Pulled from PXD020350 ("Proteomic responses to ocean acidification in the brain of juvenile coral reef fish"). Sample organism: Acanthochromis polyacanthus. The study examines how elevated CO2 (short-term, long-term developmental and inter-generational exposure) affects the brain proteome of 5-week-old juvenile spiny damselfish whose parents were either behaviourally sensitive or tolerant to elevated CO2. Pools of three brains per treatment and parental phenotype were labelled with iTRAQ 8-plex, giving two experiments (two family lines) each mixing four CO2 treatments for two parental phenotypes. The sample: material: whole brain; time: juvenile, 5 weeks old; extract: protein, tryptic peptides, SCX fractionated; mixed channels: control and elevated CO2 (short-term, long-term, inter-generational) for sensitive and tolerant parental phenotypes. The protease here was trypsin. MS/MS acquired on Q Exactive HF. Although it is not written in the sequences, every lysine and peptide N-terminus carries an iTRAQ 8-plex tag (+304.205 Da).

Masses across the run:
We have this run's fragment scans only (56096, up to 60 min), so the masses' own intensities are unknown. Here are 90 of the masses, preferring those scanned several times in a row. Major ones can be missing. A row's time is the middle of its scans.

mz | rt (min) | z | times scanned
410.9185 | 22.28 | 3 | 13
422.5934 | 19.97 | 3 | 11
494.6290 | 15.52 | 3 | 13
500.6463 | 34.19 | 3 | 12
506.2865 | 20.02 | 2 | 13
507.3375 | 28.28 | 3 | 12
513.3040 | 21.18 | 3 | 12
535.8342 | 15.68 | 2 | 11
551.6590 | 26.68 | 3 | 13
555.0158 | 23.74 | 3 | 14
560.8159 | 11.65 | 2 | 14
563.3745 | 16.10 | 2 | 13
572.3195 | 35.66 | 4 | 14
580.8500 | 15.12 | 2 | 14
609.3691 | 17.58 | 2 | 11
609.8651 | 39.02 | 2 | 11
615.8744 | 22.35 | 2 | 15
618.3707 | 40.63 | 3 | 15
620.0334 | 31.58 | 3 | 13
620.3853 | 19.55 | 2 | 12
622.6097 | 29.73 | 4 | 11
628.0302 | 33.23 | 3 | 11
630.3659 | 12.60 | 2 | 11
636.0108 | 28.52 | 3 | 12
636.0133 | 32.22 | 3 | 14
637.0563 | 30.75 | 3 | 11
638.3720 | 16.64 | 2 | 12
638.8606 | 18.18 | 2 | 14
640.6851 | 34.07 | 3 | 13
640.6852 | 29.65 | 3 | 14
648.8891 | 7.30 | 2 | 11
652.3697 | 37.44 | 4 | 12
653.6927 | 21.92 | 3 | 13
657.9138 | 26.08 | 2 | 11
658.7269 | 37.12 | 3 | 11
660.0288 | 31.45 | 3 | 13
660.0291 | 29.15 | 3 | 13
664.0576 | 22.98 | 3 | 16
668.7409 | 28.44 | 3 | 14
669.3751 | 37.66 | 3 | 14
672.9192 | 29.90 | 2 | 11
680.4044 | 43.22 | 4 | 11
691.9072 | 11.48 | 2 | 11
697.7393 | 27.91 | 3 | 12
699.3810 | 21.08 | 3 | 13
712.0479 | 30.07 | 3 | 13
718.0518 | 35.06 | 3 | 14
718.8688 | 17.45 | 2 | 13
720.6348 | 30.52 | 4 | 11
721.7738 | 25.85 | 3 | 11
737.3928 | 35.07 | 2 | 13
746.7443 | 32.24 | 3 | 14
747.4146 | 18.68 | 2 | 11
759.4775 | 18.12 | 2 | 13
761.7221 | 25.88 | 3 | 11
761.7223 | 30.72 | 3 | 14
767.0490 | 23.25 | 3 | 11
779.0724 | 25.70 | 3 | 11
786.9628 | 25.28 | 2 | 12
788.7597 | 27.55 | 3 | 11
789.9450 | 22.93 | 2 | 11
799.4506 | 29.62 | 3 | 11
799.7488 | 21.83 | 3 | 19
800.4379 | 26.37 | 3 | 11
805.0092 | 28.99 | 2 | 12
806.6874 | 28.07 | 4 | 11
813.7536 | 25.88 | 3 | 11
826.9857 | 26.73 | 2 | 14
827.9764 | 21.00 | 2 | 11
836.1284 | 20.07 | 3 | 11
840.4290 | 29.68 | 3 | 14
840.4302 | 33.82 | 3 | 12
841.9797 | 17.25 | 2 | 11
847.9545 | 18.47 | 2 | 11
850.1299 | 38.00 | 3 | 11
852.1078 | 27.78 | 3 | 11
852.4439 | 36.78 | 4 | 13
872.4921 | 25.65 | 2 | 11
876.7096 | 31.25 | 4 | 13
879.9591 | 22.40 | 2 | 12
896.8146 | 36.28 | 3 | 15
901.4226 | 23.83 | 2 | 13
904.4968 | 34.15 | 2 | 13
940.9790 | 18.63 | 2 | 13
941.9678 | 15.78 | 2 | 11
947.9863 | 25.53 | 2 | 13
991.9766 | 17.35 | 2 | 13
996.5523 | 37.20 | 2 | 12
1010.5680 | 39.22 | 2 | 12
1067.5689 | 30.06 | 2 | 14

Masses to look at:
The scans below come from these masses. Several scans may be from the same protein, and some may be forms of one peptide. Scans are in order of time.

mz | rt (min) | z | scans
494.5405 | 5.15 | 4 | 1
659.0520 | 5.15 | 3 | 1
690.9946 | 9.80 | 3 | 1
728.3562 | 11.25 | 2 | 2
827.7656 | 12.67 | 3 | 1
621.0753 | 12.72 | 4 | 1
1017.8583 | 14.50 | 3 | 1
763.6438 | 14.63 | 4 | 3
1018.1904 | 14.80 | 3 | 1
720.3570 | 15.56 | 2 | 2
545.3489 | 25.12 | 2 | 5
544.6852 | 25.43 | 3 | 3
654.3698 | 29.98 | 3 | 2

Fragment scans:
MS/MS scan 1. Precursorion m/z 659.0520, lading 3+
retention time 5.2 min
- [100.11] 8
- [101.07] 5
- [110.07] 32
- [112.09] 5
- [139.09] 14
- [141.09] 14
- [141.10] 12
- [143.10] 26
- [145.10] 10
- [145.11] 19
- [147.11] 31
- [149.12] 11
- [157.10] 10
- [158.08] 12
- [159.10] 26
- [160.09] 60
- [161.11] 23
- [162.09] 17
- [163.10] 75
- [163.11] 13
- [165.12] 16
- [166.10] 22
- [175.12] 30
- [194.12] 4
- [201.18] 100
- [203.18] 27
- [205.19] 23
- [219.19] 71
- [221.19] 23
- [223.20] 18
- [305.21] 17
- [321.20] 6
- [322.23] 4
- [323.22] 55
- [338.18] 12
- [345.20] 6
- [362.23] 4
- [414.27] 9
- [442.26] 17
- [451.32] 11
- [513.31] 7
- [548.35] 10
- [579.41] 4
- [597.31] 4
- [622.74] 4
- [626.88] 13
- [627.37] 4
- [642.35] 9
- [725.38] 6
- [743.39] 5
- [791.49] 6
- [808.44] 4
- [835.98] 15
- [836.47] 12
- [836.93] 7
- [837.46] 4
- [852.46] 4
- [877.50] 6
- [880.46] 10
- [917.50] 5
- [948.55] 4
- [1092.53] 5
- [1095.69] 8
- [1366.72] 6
Fragment assignments: y1 +K (451.32); y4 +PDK (1095.69); y4^2 (548.35); b1 +H (442.26); b2 +A (513.31); b3 +E (642.35); b4 +T (743.39); b5 +H (880.46); b7 +PD (1092.53); b4-H2O (725.38); a1 (414.27); a5 (852.46); H immonium (110.07); whole tag (305.21)
Proposed peptide: HAETHPDKK
Confidence: 0.90
Source protein: Heterogeneous nuclear ribonucleoprotein U like 1 (A0A3Q1F379)

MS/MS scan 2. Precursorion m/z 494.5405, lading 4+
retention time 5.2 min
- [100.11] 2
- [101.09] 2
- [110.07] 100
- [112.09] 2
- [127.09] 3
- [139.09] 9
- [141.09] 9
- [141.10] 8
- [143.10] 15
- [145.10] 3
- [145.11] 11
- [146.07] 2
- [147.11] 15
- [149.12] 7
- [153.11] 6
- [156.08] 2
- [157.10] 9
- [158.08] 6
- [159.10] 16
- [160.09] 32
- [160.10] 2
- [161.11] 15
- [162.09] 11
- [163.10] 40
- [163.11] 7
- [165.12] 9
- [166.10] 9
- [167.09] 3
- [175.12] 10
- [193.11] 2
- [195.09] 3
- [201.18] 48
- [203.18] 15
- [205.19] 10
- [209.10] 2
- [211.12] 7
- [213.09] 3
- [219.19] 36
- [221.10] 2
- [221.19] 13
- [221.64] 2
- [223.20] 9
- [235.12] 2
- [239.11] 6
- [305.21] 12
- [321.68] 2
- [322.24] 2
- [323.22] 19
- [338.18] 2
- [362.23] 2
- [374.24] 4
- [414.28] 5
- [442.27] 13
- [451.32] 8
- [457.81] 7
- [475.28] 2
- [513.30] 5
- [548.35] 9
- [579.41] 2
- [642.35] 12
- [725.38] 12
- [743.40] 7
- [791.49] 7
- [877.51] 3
The same neutral mass as scan 1, at another charge and at about the same time. Shared peaks include that scan's b1, b2, b3, b4, y1 and y4^2.
Fragment assignments: y1 +K (451.32); y4^2 +PDK (548.35); b1 +H (442.27); b1^2 (221.64); b2 +A (513.30); b3 +E (642.35); b3^2 (321.68); b4 +T (743.40); b4-H2O (725.38); a1 (414.28); H immonium (110.07); whole tag (305.21)
Proposed peptide: HAETHPDKK
Confidence: 0.99
Source protein: Heterogeneous nuclear ribonucleoprotein U like 1 (A0A3Q1F379)

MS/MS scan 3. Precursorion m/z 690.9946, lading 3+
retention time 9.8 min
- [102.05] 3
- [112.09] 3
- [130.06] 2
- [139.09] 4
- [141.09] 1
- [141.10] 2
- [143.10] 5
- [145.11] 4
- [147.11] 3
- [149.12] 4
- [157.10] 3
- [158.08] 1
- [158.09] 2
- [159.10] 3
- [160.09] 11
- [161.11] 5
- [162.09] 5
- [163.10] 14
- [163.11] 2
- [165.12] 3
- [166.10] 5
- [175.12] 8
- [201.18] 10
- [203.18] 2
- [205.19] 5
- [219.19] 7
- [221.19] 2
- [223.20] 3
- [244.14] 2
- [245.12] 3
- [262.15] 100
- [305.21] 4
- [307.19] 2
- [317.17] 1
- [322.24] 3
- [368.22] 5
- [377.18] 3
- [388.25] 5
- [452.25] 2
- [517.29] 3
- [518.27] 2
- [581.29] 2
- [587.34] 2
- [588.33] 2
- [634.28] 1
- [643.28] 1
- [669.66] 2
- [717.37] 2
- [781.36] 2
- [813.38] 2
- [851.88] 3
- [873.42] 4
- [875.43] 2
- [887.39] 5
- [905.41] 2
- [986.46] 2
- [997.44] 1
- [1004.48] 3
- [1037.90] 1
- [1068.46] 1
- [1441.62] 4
Fragment assignments: y1 +R (175.12); y2 +S (262.15); y3 +D (377.18); y5 +QE (634.28); b1 +M(+15.99) (452.25); b2 +E (581.29); b6 (997.44); b14^2 (905.41); y1-NH3 (158.09); y2-H2O (244.14); y2-NH3 (245.12); y8-NH3 (887.39); y9-NH3 (986.46); b2-CH4SO (517.29); b3-CH4SO (588.33); b4-CH4SO (717.37); b7-CH4SO (1004.48); precursor-CH4SO^3 (669.66); int(VG) (157.10); E immonium (102.05); R-NH3 immonium (112.09); whole tag (305.21)
Proposed peptide: M(+15.99)EAESEAVGGRQEDSR
Confidence: 0.99
Source protein: Heterogeneous nuclear ribonucleoprotein U like 1 (A0A3Q1F379)

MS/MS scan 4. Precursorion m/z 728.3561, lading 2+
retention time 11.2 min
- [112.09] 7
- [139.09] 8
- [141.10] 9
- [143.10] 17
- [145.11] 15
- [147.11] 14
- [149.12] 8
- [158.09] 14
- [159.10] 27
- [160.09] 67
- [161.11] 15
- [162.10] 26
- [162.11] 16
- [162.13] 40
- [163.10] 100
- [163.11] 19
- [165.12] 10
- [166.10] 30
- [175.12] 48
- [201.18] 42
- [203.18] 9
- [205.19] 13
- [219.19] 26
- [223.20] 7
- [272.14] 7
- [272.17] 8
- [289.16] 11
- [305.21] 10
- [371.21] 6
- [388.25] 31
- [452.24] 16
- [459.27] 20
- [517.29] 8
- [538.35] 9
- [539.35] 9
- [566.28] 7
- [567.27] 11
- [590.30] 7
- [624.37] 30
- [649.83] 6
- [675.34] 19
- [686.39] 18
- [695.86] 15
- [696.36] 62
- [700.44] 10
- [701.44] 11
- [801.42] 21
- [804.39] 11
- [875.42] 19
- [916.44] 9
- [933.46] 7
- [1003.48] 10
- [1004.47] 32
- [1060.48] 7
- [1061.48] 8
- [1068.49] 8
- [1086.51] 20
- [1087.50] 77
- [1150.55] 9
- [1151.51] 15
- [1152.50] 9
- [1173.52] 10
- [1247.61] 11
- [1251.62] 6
Fragment assignments: y1 +R (175.12); y3 +GG (289.16); y5 +AV (459.27); y7 +SE (675.34); y8 +E (804.39); y9 +A (875.42); y10 +E (1004.47); b1 +M(+15.99) (452.24); b7 (1068.49); y1-NH3 (158.09); y3-NH3 (272.14); y4-NH3 (371.21); b2-CH4SO (517.29); precursor-CH4SO^2 (696.36); R-NH3 immonium (112.09); whole tag (305.21)
Proposed peptide: M(+15.99)EAESEAVGGR
Confidence: 0.99
Source protein: Heterogeneous nuclear ribonucleoprotein U like 1 (A0A3Q1F379)

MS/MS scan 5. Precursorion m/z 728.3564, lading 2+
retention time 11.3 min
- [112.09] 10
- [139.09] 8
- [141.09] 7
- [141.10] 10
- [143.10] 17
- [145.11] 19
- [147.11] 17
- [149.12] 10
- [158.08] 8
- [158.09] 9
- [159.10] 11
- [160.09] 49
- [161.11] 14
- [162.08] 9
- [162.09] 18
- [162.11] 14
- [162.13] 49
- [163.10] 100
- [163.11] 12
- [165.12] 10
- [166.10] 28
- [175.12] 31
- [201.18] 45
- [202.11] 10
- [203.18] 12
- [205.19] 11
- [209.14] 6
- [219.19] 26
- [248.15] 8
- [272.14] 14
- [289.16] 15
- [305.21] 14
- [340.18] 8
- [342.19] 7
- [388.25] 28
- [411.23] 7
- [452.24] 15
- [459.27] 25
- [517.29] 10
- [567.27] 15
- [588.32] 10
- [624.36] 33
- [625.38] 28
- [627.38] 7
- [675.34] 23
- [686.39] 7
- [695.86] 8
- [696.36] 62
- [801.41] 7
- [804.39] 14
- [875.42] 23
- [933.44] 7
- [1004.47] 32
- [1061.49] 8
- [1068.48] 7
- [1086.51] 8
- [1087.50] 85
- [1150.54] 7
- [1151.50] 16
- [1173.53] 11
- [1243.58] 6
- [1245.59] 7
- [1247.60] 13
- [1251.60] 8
Same precursor as scan 4 and at about the same time. The peaks in common include that scan's b7, y1, y3, y5, y7, y8, y9 and y10.
Fragment assignments: y1 +R (175.12); y3 +GG (289.16); y5 +AV (459.27); y7 +SE (675.34); y8 +E (804.39); y9 +A (875.42); y10 +E (1004.47); b7 (1068.48); y1-NH3 (158.09); y3-NH3 (272.14); precursor-CH4SO^2 (696.36); R-NH3 immonium (112.09); whole tag (305.21)
Proposed peptide: M(+15.99)EAESEAVGGR
Confidence: 0.99
Source protein: Heterogeneous nuclear ribonucleoprotein U like 1 (A0A3Q1F379)

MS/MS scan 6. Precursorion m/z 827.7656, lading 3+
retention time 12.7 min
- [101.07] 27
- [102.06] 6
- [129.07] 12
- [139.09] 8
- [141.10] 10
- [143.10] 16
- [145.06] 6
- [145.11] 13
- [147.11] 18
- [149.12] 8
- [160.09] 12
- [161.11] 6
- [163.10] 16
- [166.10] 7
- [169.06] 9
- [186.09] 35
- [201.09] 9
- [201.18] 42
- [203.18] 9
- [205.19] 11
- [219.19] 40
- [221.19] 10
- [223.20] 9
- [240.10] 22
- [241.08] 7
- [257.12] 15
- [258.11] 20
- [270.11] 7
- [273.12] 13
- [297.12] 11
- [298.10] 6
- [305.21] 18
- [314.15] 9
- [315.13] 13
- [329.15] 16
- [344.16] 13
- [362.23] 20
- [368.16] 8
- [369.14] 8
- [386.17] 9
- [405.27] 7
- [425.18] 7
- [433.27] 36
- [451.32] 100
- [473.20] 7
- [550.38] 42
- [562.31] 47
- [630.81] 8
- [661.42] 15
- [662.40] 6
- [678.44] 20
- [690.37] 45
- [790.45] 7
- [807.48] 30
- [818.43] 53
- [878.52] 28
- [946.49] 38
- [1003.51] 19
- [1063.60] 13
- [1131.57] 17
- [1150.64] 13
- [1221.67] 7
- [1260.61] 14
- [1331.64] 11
Fragment assignments: y1 +K (451.32); y2 +V (550.38); y3 +Q (678.44); y4 +E (807.48); y5 +A (878.52); y7 +GQ (1063.60); y8 +S (1150.64); y9 +A (1221.67); b1 +G (362.23); b2 +A (433.27); b3 +E (562.31); b4 +Q (690.37); b5 +Q (818.43); b6 +Q (946.49); b7 +G (1003.51); b8 +Q (1131.57); b9 +E (1260.61); b10 +A (1331.64); y3-NH3 (661.42); a2 (405.27); int(SG) (145.06); int(QG) (186.09); int(AE) (201.09); int(EQ-H2O) (240.10); int(QQ) (257.12); int(EQ) (258.11); int(SGQ) (273.12); int(GQE-H2O) (297.12); int(QQG) (314.15); int(GQE) (315.13); int(AEQ) (329.15); int(ASGQ) (344.16); int(EQQ-H2O) (368.16); int(EQQ) (386.17); Q immonium (101.07); E immonium (102.06); whole tag (305.21)
Proposed peptide: GAEQQQGQEASGQAEQVK
Confidence: 0.99
Source protein: Heterogeneous nuclear ribonucleoprotein U like 1 (A0A3Q1F379)

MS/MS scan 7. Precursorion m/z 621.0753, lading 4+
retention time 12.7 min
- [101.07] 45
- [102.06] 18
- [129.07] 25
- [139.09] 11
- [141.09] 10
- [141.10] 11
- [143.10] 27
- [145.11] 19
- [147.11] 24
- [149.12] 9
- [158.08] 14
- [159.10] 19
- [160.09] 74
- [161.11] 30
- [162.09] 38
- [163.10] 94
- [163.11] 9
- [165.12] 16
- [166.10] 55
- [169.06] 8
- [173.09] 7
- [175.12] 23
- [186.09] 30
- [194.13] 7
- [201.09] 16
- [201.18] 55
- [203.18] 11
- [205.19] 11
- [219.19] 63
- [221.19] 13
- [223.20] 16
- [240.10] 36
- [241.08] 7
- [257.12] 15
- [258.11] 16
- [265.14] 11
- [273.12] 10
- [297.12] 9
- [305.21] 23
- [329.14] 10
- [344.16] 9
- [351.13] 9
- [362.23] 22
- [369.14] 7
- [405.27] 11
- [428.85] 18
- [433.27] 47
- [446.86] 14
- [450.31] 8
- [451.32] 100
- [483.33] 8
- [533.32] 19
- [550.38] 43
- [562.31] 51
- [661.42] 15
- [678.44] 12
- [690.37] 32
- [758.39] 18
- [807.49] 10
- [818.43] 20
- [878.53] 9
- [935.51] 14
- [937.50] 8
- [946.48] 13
Same neutral mass as scan 6, at another charge and at about the same time. Shared peaks include scan 6's b4, b5, b6, y1, y2, y3, y4 and y5.
Fragment assignments: y1 +K (451.32); y2 +V (550.38); y3 +Q (678.44); y4 +E (807.49); y5 +A (878.53); b1 +G (362.23); b2 +A (433.27); b3 +E (562.31); b4 +Q (690.37); b5 +Q (818.43); b6 +Q (946.48); y3-NH3 (661.42); a2 (405.27); int(GQA) (257.12); int(SGQ) (273.12); int(AEQ) (329.14); int(ASGQ) (344.16); Q immonium (101.07); E immonium (102.06); whole tag (305.21)
Proposed peptide: GAEQQQGQEASGQAEQVK
Confidence: 0.99
Source protein: Heterogeneous nuclear ribonucleoprotein U like 1 (A0A3Q1F379)

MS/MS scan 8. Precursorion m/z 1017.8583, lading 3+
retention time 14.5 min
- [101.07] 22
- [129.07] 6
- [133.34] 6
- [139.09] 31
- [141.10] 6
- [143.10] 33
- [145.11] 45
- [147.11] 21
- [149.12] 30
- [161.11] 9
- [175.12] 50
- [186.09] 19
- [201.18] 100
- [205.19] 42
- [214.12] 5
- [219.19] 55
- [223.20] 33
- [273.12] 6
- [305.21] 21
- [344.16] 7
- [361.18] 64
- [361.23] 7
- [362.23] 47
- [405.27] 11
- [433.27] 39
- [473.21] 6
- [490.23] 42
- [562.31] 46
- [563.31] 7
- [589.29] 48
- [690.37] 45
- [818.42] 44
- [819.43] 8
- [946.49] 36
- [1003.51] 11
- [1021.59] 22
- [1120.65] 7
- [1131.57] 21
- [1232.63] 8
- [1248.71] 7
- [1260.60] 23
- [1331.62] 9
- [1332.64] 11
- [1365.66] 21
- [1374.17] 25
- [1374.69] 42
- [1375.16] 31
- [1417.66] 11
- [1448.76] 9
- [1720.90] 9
Against scan 6, this peptide measures about 570.28 Da heavier. Recurring here: scan 6's b3, b4, b5, b6, b7, b8, b9 and b10. Moved by the same mass: scan 6's y1 to 1021.59 (y6 here), y2 to 1120.65 (y7 here), y3 to 1248.71 (y8 here), y8 to 1720.90 (y13 here).
Fragment assignments: y1 +R (175.12); y3 +GE (361.18); y4 +E (490.23); y5 +V (589.29); y6 +K (1021.59); y7 +V (1120.65); y8 +Q (1248.71); y13 (1720.90); b1 +G (362.23); b2 +A (433.27); b3 +E (562.31); b4 +Q (690.37); b5 +Q (818.42); b6 +Q (946.49); b7 +G (1003.51); b8 +Q (1131.57); b9 +E (1260.60); b10 +A (1331.62); b21^2 (1374.69); y3-NH3 (344.16); a2 (405.27); int(QG) (186.09); int(SGQ) (273.12); Q immonium (101.07)
Proposed peptide: GAEQQQGQEASGQAEQVKVEGER
Confidence: 0.99
Source protein: Heterogeneous nuclear ribonucleoprotein U like 1 (A0A3Q1F379)

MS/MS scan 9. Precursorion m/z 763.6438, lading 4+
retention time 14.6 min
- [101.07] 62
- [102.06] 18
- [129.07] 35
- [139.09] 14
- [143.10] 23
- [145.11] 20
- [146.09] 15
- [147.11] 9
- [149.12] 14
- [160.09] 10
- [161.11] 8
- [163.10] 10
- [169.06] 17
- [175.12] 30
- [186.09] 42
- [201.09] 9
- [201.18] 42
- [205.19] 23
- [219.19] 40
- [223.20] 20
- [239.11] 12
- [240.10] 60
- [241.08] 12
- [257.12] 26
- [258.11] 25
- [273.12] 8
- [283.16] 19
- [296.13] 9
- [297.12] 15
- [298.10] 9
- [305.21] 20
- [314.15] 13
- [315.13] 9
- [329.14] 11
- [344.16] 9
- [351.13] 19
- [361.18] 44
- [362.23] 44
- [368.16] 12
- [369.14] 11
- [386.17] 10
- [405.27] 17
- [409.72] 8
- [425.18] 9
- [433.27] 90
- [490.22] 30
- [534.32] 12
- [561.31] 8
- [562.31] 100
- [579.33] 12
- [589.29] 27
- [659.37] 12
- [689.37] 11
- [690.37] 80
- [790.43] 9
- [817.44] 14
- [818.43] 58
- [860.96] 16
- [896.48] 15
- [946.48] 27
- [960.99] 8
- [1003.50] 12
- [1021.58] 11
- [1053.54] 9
The same neutral mass as scan 8, in a different charge state and at about the same time. The peaks in common include scan 8's b5, b6, b7, y1, y3, y4, y5 and y6.
Fragment assignments: y1 +R (175.12); y3 +GE (361.18); y4 +E (490.22); y5 +V (589.29); y6 +K (1021.58); y9^2 +EQV (689.37); y12^2 +GQA (817.44); y13^2 +S (860.96); y14^2 +A (896.48); y15^2 +E (960.99); y17^2 +GQ (1053.54); b1 +G (362.23); b2 +A (433.27); b3 +E (562.31); b4 +Q (690.37); b5 +Q (818.43); b6 +Q (946.48); b7 +G (1003.50); y3-NH3 (344.16); a2 (405.27); a3 (534.32); a5 (790.43); int(QG) (186.09); int(AE) (201.09); int(EQ-H2O) (240.10); int(QQ) (257.12); int(EQ) (258.11); int(SGQ) (273.12); int(QQG) (314.15); int(AEQ) (329.14); int(EQQ-H2O) (368.16); int(EQQ) (386.17); Q immonium (101.07); E immonium (102.06); whole tag (305.21)
Proposed peptide: GAEQQQGQEASGQAEQVKVEGER
Confidence: 0.99
Source protein: Heterogeneous nuclear ribonucleoprotein U like 1 (A0A3Q1F379)

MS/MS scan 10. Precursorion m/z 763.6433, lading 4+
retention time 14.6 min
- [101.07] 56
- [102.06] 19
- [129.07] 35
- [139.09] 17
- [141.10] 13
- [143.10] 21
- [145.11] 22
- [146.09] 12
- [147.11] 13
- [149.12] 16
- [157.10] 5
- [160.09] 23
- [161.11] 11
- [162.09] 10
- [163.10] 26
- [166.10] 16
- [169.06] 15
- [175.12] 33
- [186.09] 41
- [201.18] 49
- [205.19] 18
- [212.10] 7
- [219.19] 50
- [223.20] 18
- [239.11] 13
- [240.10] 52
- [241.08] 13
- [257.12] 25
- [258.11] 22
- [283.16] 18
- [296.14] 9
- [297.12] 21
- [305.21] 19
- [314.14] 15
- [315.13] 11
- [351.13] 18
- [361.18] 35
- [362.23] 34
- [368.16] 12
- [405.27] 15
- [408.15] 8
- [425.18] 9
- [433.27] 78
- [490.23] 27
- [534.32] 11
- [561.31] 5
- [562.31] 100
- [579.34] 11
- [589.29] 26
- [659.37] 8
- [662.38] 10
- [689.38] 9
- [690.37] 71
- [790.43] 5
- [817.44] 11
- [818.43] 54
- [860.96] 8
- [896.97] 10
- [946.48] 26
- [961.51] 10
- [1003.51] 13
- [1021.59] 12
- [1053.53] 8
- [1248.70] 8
Same precursor as scan 9 and at about the same time. Recurring here: scan 9's y3, y4, y5, y6, y9^2, y12^2, y13^2 and y17^2.
Fragment assignments: y1 +R (175.12); y3 +GE (361.18); y4 +E (490.23); y5 +V (589.29); y6 +K (1021.59); y8 +QV (1248.70); y9^2 +E (689.38); y12^2 +GQA (817.44); y13^2 +S (860.96); y17^2 (1053.53); b1 +G (362.23); b2 +A (433.27); b3 +E (562.31); b4 +Q (690.37); b5 +Q (818.43); b6 +Q (946.48); b7 +G (1003.51); a2 (405.27); a3 (534.32); a4 (662.38); a5 (790.43); int(QG) (186.09); int(EQ-H2O) (240.10); int(QQ) (257.12); int(EQ) (258.11); int(GQE-H2O) (297.12); int(QQG) (314.14); int(GQE) (315.13); Q immonium (101.07); E immonium (102.06); whole tag (305.21)
Proposed peptide: GAEQQQGQEASGQAEQVKVEGER
Confidence: 0.99
Source protein: Heterogeneous nuclear ribonucleoprotein U like 1 (A0A3Q1F379)

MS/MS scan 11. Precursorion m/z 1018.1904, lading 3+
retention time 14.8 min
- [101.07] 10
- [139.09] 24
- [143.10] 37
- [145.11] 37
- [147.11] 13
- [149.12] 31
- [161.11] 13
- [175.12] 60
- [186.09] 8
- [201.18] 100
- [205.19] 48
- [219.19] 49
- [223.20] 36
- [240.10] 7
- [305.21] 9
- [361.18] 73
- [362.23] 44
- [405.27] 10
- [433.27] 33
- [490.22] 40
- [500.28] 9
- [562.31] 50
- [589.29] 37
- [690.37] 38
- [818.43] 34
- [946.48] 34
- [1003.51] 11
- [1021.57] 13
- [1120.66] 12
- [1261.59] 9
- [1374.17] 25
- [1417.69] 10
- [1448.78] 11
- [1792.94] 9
Fragment assignments: y1 +R (175.12); y3 +GE (361.18); y4 +E (490.22); y5 +V (589.29); y6 +K (1021.57); y7 +V (1120.66); y10 +AEQ (1448.78); b1 +G (362.23); b2 +A (433.27); b3 +E (562.31); b4 +Q (690.37); b5 +Q (818.43); b6 +Q (946.48); b7 +G (1003.51); a2 (405.27); int(QG) (186.09); Q immonium (101.07); whole tag (305.21)
Proposed peptide: GAEQQQGQEASGQAEQVKVEGER selected as M+1
Confidence: 0.90
Source protein: Heterogeneous nuclear ribonucleoprotein U like 1 (A0A3Q1F379)

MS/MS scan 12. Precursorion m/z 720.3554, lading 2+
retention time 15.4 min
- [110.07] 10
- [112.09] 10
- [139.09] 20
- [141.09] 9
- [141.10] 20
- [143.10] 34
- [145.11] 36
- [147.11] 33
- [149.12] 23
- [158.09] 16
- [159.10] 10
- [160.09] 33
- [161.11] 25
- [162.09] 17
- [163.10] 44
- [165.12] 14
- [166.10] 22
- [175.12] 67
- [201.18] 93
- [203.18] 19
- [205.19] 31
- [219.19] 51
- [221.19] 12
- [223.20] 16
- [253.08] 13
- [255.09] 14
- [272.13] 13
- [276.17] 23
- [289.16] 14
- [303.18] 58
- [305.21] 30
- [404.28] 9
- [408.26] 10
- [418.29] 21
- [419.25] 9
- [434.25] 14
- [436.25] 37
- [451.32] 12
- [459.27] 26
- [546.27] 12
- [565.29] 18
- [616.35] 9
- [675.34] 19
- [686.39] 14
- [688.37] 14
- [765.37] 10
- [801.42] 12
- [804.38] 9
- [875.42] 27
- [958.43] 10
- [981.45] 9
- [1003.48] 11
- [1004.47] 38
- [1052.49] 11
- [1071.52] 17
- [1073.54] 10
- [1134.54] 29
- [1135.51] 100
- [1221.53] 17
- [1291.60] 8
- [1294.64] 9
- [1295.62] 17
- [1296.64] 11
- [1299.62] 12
Compared with scan 4, this peptide measures about 16.00 Da lighter. The peaks in common include scan 4's y1, y3, y5, y7, y8, y9 and y10. Shifted by that mass: scan 4's b1 to 436.25, b7 to 1052.49.
Fragment assignments: y1 +R (175.12); y3 +GG (289.16); y5 +AV (459.27); y7 +SE (675.34); y8 +E (804.38); y9 +A (875.42); y10 +E (1004.47); b1 +M (436.25); b2 +E (565.29); b4 +AE (765.37); b6 +SE (981.45); b7 +A (1052.49); y1-NH3 (158.09); y3-NH3 (272.13); a1 (408.26); R-NH3 immonium (112.09); whole tag (305.21)
Proposed peptide: MEAESEAVGGR
Confidence: 0.99
Source protein: Heterogeneous nuclear ribonucleoprotein U like 1 (A0A3Q1F379)

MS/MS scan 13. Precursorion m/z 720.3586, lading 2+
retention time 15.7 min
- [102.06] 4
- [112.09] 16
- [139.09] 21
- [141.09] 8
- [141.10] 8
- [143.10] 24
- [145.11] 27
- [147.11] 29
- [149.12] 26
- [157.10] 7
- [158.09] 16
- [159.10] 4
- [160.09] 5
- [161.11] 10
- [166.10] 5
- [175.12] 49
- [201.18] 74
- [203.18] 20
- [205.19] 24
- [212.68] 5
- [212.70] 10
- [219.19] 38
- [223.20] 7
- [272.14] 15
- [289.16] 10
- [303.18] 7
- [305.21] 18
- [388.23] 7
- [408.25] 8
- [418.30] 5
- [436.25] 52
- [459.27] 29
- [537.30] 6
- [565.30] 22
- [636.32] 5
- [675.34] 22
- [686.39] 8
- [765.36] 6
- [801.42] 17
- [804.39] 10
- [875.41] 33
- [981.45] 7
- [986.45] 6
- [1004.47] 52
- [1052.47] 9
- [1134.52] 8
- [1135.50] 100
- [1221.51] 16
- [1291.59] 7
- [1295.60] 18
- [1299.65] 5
The same precursor as scan 12 and at about the same time. The peaks in common include scan 12's b7, y1, y3, y5, y7, y8, y9 and y10.
Fragment assignments: y1 +R (175.12); y3 +GG (289.16); y4 +V (388.23); y5 +A (459.27); y7 +SE (675.34); y8 +E (804.39); y9 +A (875.41); y10 +E (1004.47); b1 +M (436.25); b2 +E (565.30); b3 +A (636.32); b4 +E (765.36); b6 +SE (981.45); b7 +A (1052.47); y1-NH3 (158.09); y3-NH3 (272.14); y10-H2O (986.45); a1 (408.25); a2 (537.30); E immonium (102.06); R-NH3 immonium (112.09); whole tag (305.21)
Proposed peptide: MEAESEAVGGR
Confidence: 0.99
Source protein: Heterogeneous nuclear ribonucleoprotein U like 1 (A0A3Q1F379)

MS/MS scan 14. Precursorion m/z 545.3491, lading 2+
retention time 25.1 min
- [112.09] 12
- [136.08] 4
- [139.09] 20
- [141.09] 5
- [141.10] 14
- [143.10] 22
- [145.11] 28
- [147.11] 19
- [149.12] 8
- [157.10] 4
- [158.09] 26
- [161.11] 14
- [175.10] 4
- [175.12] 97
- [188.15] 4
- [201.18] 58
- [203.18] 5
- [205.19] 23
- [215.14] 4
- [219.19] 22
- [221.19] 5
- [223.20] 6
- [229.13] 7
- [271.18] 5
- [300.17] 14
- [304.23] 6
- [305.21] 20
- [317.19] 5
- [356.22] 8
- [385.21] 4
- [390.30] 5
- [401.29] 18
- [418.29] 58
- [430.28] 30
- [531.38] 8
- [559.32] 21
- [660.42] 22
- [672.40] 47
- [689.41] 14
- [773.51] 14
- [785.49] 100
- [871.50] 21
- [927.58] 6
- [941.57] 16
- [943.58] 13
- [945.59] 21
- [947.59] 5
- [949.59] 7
Fragment assignments: y1 +R (175.12); y3 +AA (317.19); y4 +I (430.28); y5 +E (559.32); y6 +I (672.40); b1 +L (418.29); b2 +I (531.38); b3 +E (660.42); b4 +I (773.51); y1-NH3 (158.09); y2-NH3 (229.13); y3-NH3 (300.17); a1 (390.30); int(IEI) (356.22); int(EIAA) (385.21); R-NH3 immonium (112.09); whole tag (305.21)
Proposed peptide: LIEIAAR
Confidence: 0.98
Source protein: Heterogeneous nuclear ribonucleoprotein U like 1 (A0A3Q1F379)

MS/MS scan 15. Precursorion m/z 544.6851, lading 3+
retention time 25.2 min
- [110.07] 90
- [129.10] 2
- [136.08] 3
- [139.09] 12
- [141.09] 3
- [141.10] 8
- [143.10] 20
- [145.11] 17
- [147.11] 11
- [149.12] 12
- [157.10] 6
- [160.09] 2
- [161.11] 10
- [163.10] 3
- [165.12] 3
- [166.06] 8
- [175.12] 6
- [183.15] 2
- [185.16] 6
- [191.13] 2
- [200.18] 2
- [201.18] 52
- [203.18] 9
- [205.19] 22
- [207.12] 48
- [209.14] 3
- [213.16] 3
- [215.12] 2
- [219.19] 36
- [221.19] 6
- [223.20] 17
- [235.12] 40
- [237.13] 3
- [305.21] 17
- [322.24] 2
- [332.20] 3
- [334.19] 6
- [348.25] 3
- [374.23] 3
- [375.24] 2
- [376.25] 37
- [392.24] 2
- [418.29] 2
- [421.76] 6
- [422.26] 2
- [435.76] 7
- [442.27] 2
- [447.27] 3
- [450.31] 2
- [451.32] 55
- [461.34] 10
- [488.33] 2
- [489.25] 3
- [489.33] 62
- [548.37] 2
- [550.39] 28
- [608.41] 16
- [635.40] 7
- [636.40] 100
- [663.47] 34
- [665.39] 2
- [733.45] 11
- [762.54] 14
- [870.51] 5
Fragment assignments: y1 +K (451.32); y2 +V (550.39); y3 +L (663.47); y4 +V (762.54); b1 +A (376.25); b2 +L (489.33); b3 +F (636.40); b4 +P (733.45); b5 +H (870.51); b5^2 (435.76); a1 (348.25); a2 (461.34); a3 (608.41); int(VL-CO) (185.16); int(PH-CO) (207.12); int(HV-CO) (209.14); int(VL) (213.16); int(PH) (235.12); int(HV) (237.13); int(PHV) (334.19); int(PHVL) (447.27); H immonium (110.07); whole tag (305.21)
Proposed peptide: ALFPHVLVK
Confidence: 0.99
Source protein: Heterogeneous nuclear ribonucleoprotein U like 1 (A0A3Q1F379)

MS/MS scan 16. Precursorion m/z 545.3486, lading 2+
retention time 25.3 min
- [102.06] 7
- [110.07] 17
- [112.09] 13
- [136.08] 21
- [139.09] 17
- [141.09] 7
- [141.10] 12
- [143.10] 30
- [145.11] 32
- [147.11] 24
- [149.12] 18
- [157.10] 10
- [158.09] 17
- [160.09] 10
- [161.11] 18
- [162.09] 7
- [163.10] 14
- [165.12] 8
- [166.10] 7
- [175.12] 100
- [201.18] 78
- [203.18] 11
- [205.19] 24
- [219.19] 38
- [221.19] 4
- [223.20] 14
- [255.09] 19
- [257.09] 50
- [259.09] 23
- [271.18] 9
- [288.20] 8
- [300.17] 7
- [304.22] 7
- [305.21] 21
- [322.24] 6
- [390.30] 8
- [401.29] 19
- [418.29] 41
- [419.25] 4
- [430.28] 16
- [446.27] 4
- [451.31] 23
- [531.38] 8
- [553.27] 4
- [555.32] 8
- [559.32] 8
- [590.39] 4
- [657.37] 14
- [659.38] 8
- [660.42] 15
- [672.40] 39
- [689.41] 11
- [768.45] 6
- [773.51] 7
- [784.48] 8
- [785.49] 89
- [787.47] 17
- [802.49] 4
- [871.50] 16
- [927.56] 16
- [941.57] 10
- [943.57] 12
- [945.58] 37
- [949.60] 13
Fragment assignments: y1 +R (175.12); y2 +L (288.20); y4 +AA (430.28); y5 +E (559.32); y6 +L (672.40); b1 +I (418.29); b2 +L (531.38); b3 +E (660.42); b5 +AA (802.49); y1-NH3 (158.09); y2-NH3 (271.18); b5-H2O (784.48); a1 (390.30); E immonium (102.06); R-NH3 immonium (112.09); whole tag (305.21)
Proposed peptide: ILEAALR
Confidence: 0.55
Not ruled out: LIEIAAR [0.05]
The evidence is split between these peptides.
Source protein: Cytochrome c oxidase subunit 5A, mitochondrial (A0A3Q1GC69), if the peptide is right

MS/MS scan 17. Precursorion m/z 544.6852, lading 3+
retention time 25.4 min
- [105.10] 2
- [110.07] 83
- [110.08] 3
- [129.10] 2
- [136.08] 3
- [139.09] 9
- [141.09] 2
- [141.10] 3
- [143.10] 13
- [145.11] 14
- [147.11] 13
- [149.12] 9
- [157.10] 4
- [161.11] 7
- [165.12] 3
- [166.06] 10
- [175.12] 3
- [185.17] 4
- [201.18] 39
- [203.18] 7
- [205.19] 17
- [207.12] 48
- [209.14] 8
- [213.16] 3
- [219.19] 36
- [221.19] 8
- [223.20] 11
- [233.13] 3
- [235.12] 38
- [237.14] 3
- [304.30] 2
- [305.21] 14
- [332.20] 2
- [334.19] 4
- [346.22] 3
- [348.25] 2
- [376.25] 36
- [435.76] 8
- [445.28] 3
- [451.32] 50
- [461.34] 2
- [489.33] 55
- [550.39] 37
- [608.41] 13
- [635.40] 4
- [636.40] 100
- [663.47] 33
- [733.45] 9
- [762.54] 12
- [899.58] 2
Same precursor as scan 15 and at about the same time. Shared peaks include that scan's b2, b3, b4, b5^2, y1, y2, y3 and y4.
Fragment assignments: y1 +K (451.32); y2 +V (550.39); y3 +L (663.47); y4 +V (762.54); b1 +A (376.25); b2 +L (489.33); b3 +F (636.40); b4 +P (733.45); b5^2 +H (435.76); a1 (348.25); a2 (461.34); a3 (608.41); int(VL-CO) (185.17); int(PH-CO) (207.12); int(HV-CO) (209.14); int(VL) (213.16); int(PH) (235.12); int(HV) (237.14); int(PHV) (334.19); H immonium (110.07); whole tag (305.21)
Proposed peptide: ALFPHVLVK
Confidence: 0.99
Source protein: Heterogeneous nuclear ribonucleoprotein U like 1 (A0A3Q1F379)

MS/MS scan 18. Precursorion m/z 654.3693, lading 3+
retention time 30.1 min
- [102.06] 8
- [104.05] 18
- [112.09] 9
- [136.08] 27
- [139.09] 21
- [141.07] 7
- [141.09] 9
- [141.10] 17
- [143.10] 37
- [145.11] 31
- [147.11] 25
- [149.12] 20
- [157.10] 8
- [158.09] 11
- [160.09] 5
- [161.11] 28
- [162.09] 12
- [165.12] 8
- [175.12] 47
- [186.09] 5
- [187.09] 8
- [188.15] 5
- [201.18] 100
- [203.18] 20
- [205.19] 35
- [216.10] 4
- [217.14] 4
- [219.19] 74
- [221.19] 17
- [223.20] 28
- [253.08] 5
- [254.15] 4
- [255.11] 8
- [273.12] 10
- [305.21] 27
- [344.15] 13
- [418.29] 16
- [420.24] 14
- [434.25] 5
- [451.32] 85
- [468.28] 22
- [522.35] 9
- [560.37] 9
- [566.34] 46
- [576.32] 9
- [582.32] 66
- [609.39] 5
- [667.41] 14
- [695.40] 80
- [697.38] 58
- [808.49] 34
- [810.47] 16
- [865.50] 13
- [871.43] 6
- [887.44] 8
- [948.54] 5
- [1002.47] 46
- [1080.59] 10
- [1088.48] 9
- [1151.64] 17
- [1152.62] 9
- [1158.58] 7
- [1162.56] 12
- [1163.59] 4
Fragment assignments: y1 +K (451.32); y2 +D (566.34); y3 +M (697.38); y4 +I (810.47); b1 +Y (468.28); b2 +N (582.32); b3 +I (695.40); b4 +L (808.49); b5 +G (865.50); b7 +TN (1080.59); b8 +A (1151.64); b6-H2O (948.54); a3 (667.41); int(GTN-H2O) (255.11); int(GTN) (273.12); int(GTNA) (344.15); M immonium (104.05); Y immonium (136.08); whole tag (305.21)
Proposed peptide: YNILGTNAIMDK
Confidence: 0.99
Source protein: Heterogeneous nuclear ribonucleoprotein U like 1 (A0A3Q1F379)

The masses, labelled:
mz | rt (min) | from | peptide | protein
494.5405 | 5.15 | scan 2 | HAETHPDKK | Heterogeneous nuclear ribonucleoprotein U like 1 (A0A3Q1F379)
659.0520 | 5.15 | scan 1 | HAETHPDKK | Heterogeneous nuclear ribonucleoprotein U like 1 (A0A3Q1F379)
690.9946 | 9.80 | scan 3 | M(+15.99)EAESEAVGGRQEDSR | Heterogeneous nuclear ribonucleoprotein U like 1 (A0A3Q1F379)
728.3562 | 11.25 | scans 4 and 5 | M(+15.99)EAESEAVGGR | Heterogeneous nuclear ribonucleoprotein U like 1 (A0A3Q1F379)
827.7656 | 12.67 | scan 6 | GAEQQQGQEASGQAEQVK | Heterogeneous nuclear ribonucleoprotein U like 1 (A0A3Q1F379)
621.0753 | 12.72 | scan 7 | GAEQQQGQEASGQAEQVK | Heterogeneous nuclear ribonucleoprotein U like 1 (A0A3Q1F379)
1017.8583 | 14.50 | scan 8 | GAEQQQGQEASGQAEQVKVEGER | Heterogeneous nuclear ribonucleoprotein U like 1 (A0A3Q1F379)
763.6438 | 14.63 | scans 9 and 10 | GAEQQQGQEASGQAEQVKVEGER | Heterogeneous nuclear ribonucleoprotein U like 1 (A0A3Q1F379)
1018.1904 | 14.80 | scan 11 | GAEQQQGQEASGQAEQVKVEGER selected as M+1 | Heterogeneous nuclear ribonucleoprotein U like 1 (A0A3Q1F379)
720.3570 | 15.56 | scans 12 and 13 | MEAESEAVGGR | Heterogeneous nuclear ribonucleoprotein U like 1 (A0A3Q1F379)
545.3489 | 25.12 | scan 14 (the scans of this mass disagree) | LIEIAAR | Heterogeneous nuclear ribonucleoprotein U like 1 (A0A3Q1F379)
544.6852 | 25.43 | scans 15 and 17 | ALFPHVLVK | Heterogeneous nuclear ribonucleoprotein U like 1 (A0A3Q1F379)
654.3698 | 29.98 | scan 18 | YNILGTNAIMDK | Heterogeneous nuclear ribonucleoprotein U like 1 (A0A3Q1F379)

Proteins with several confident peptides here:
- Scans 1, 2, 3, 4, 5, 6, 7, 8, 9, 10, 11, 12, 13, 14, 15, 17 and 18: 8 peptides of Heterogeneous nuclear ribonucleoprotein U like 1 (A0A3Q1F379). These scans cover residues 83-121, 323-331, 397-417 and 447-453 of its 737 residues.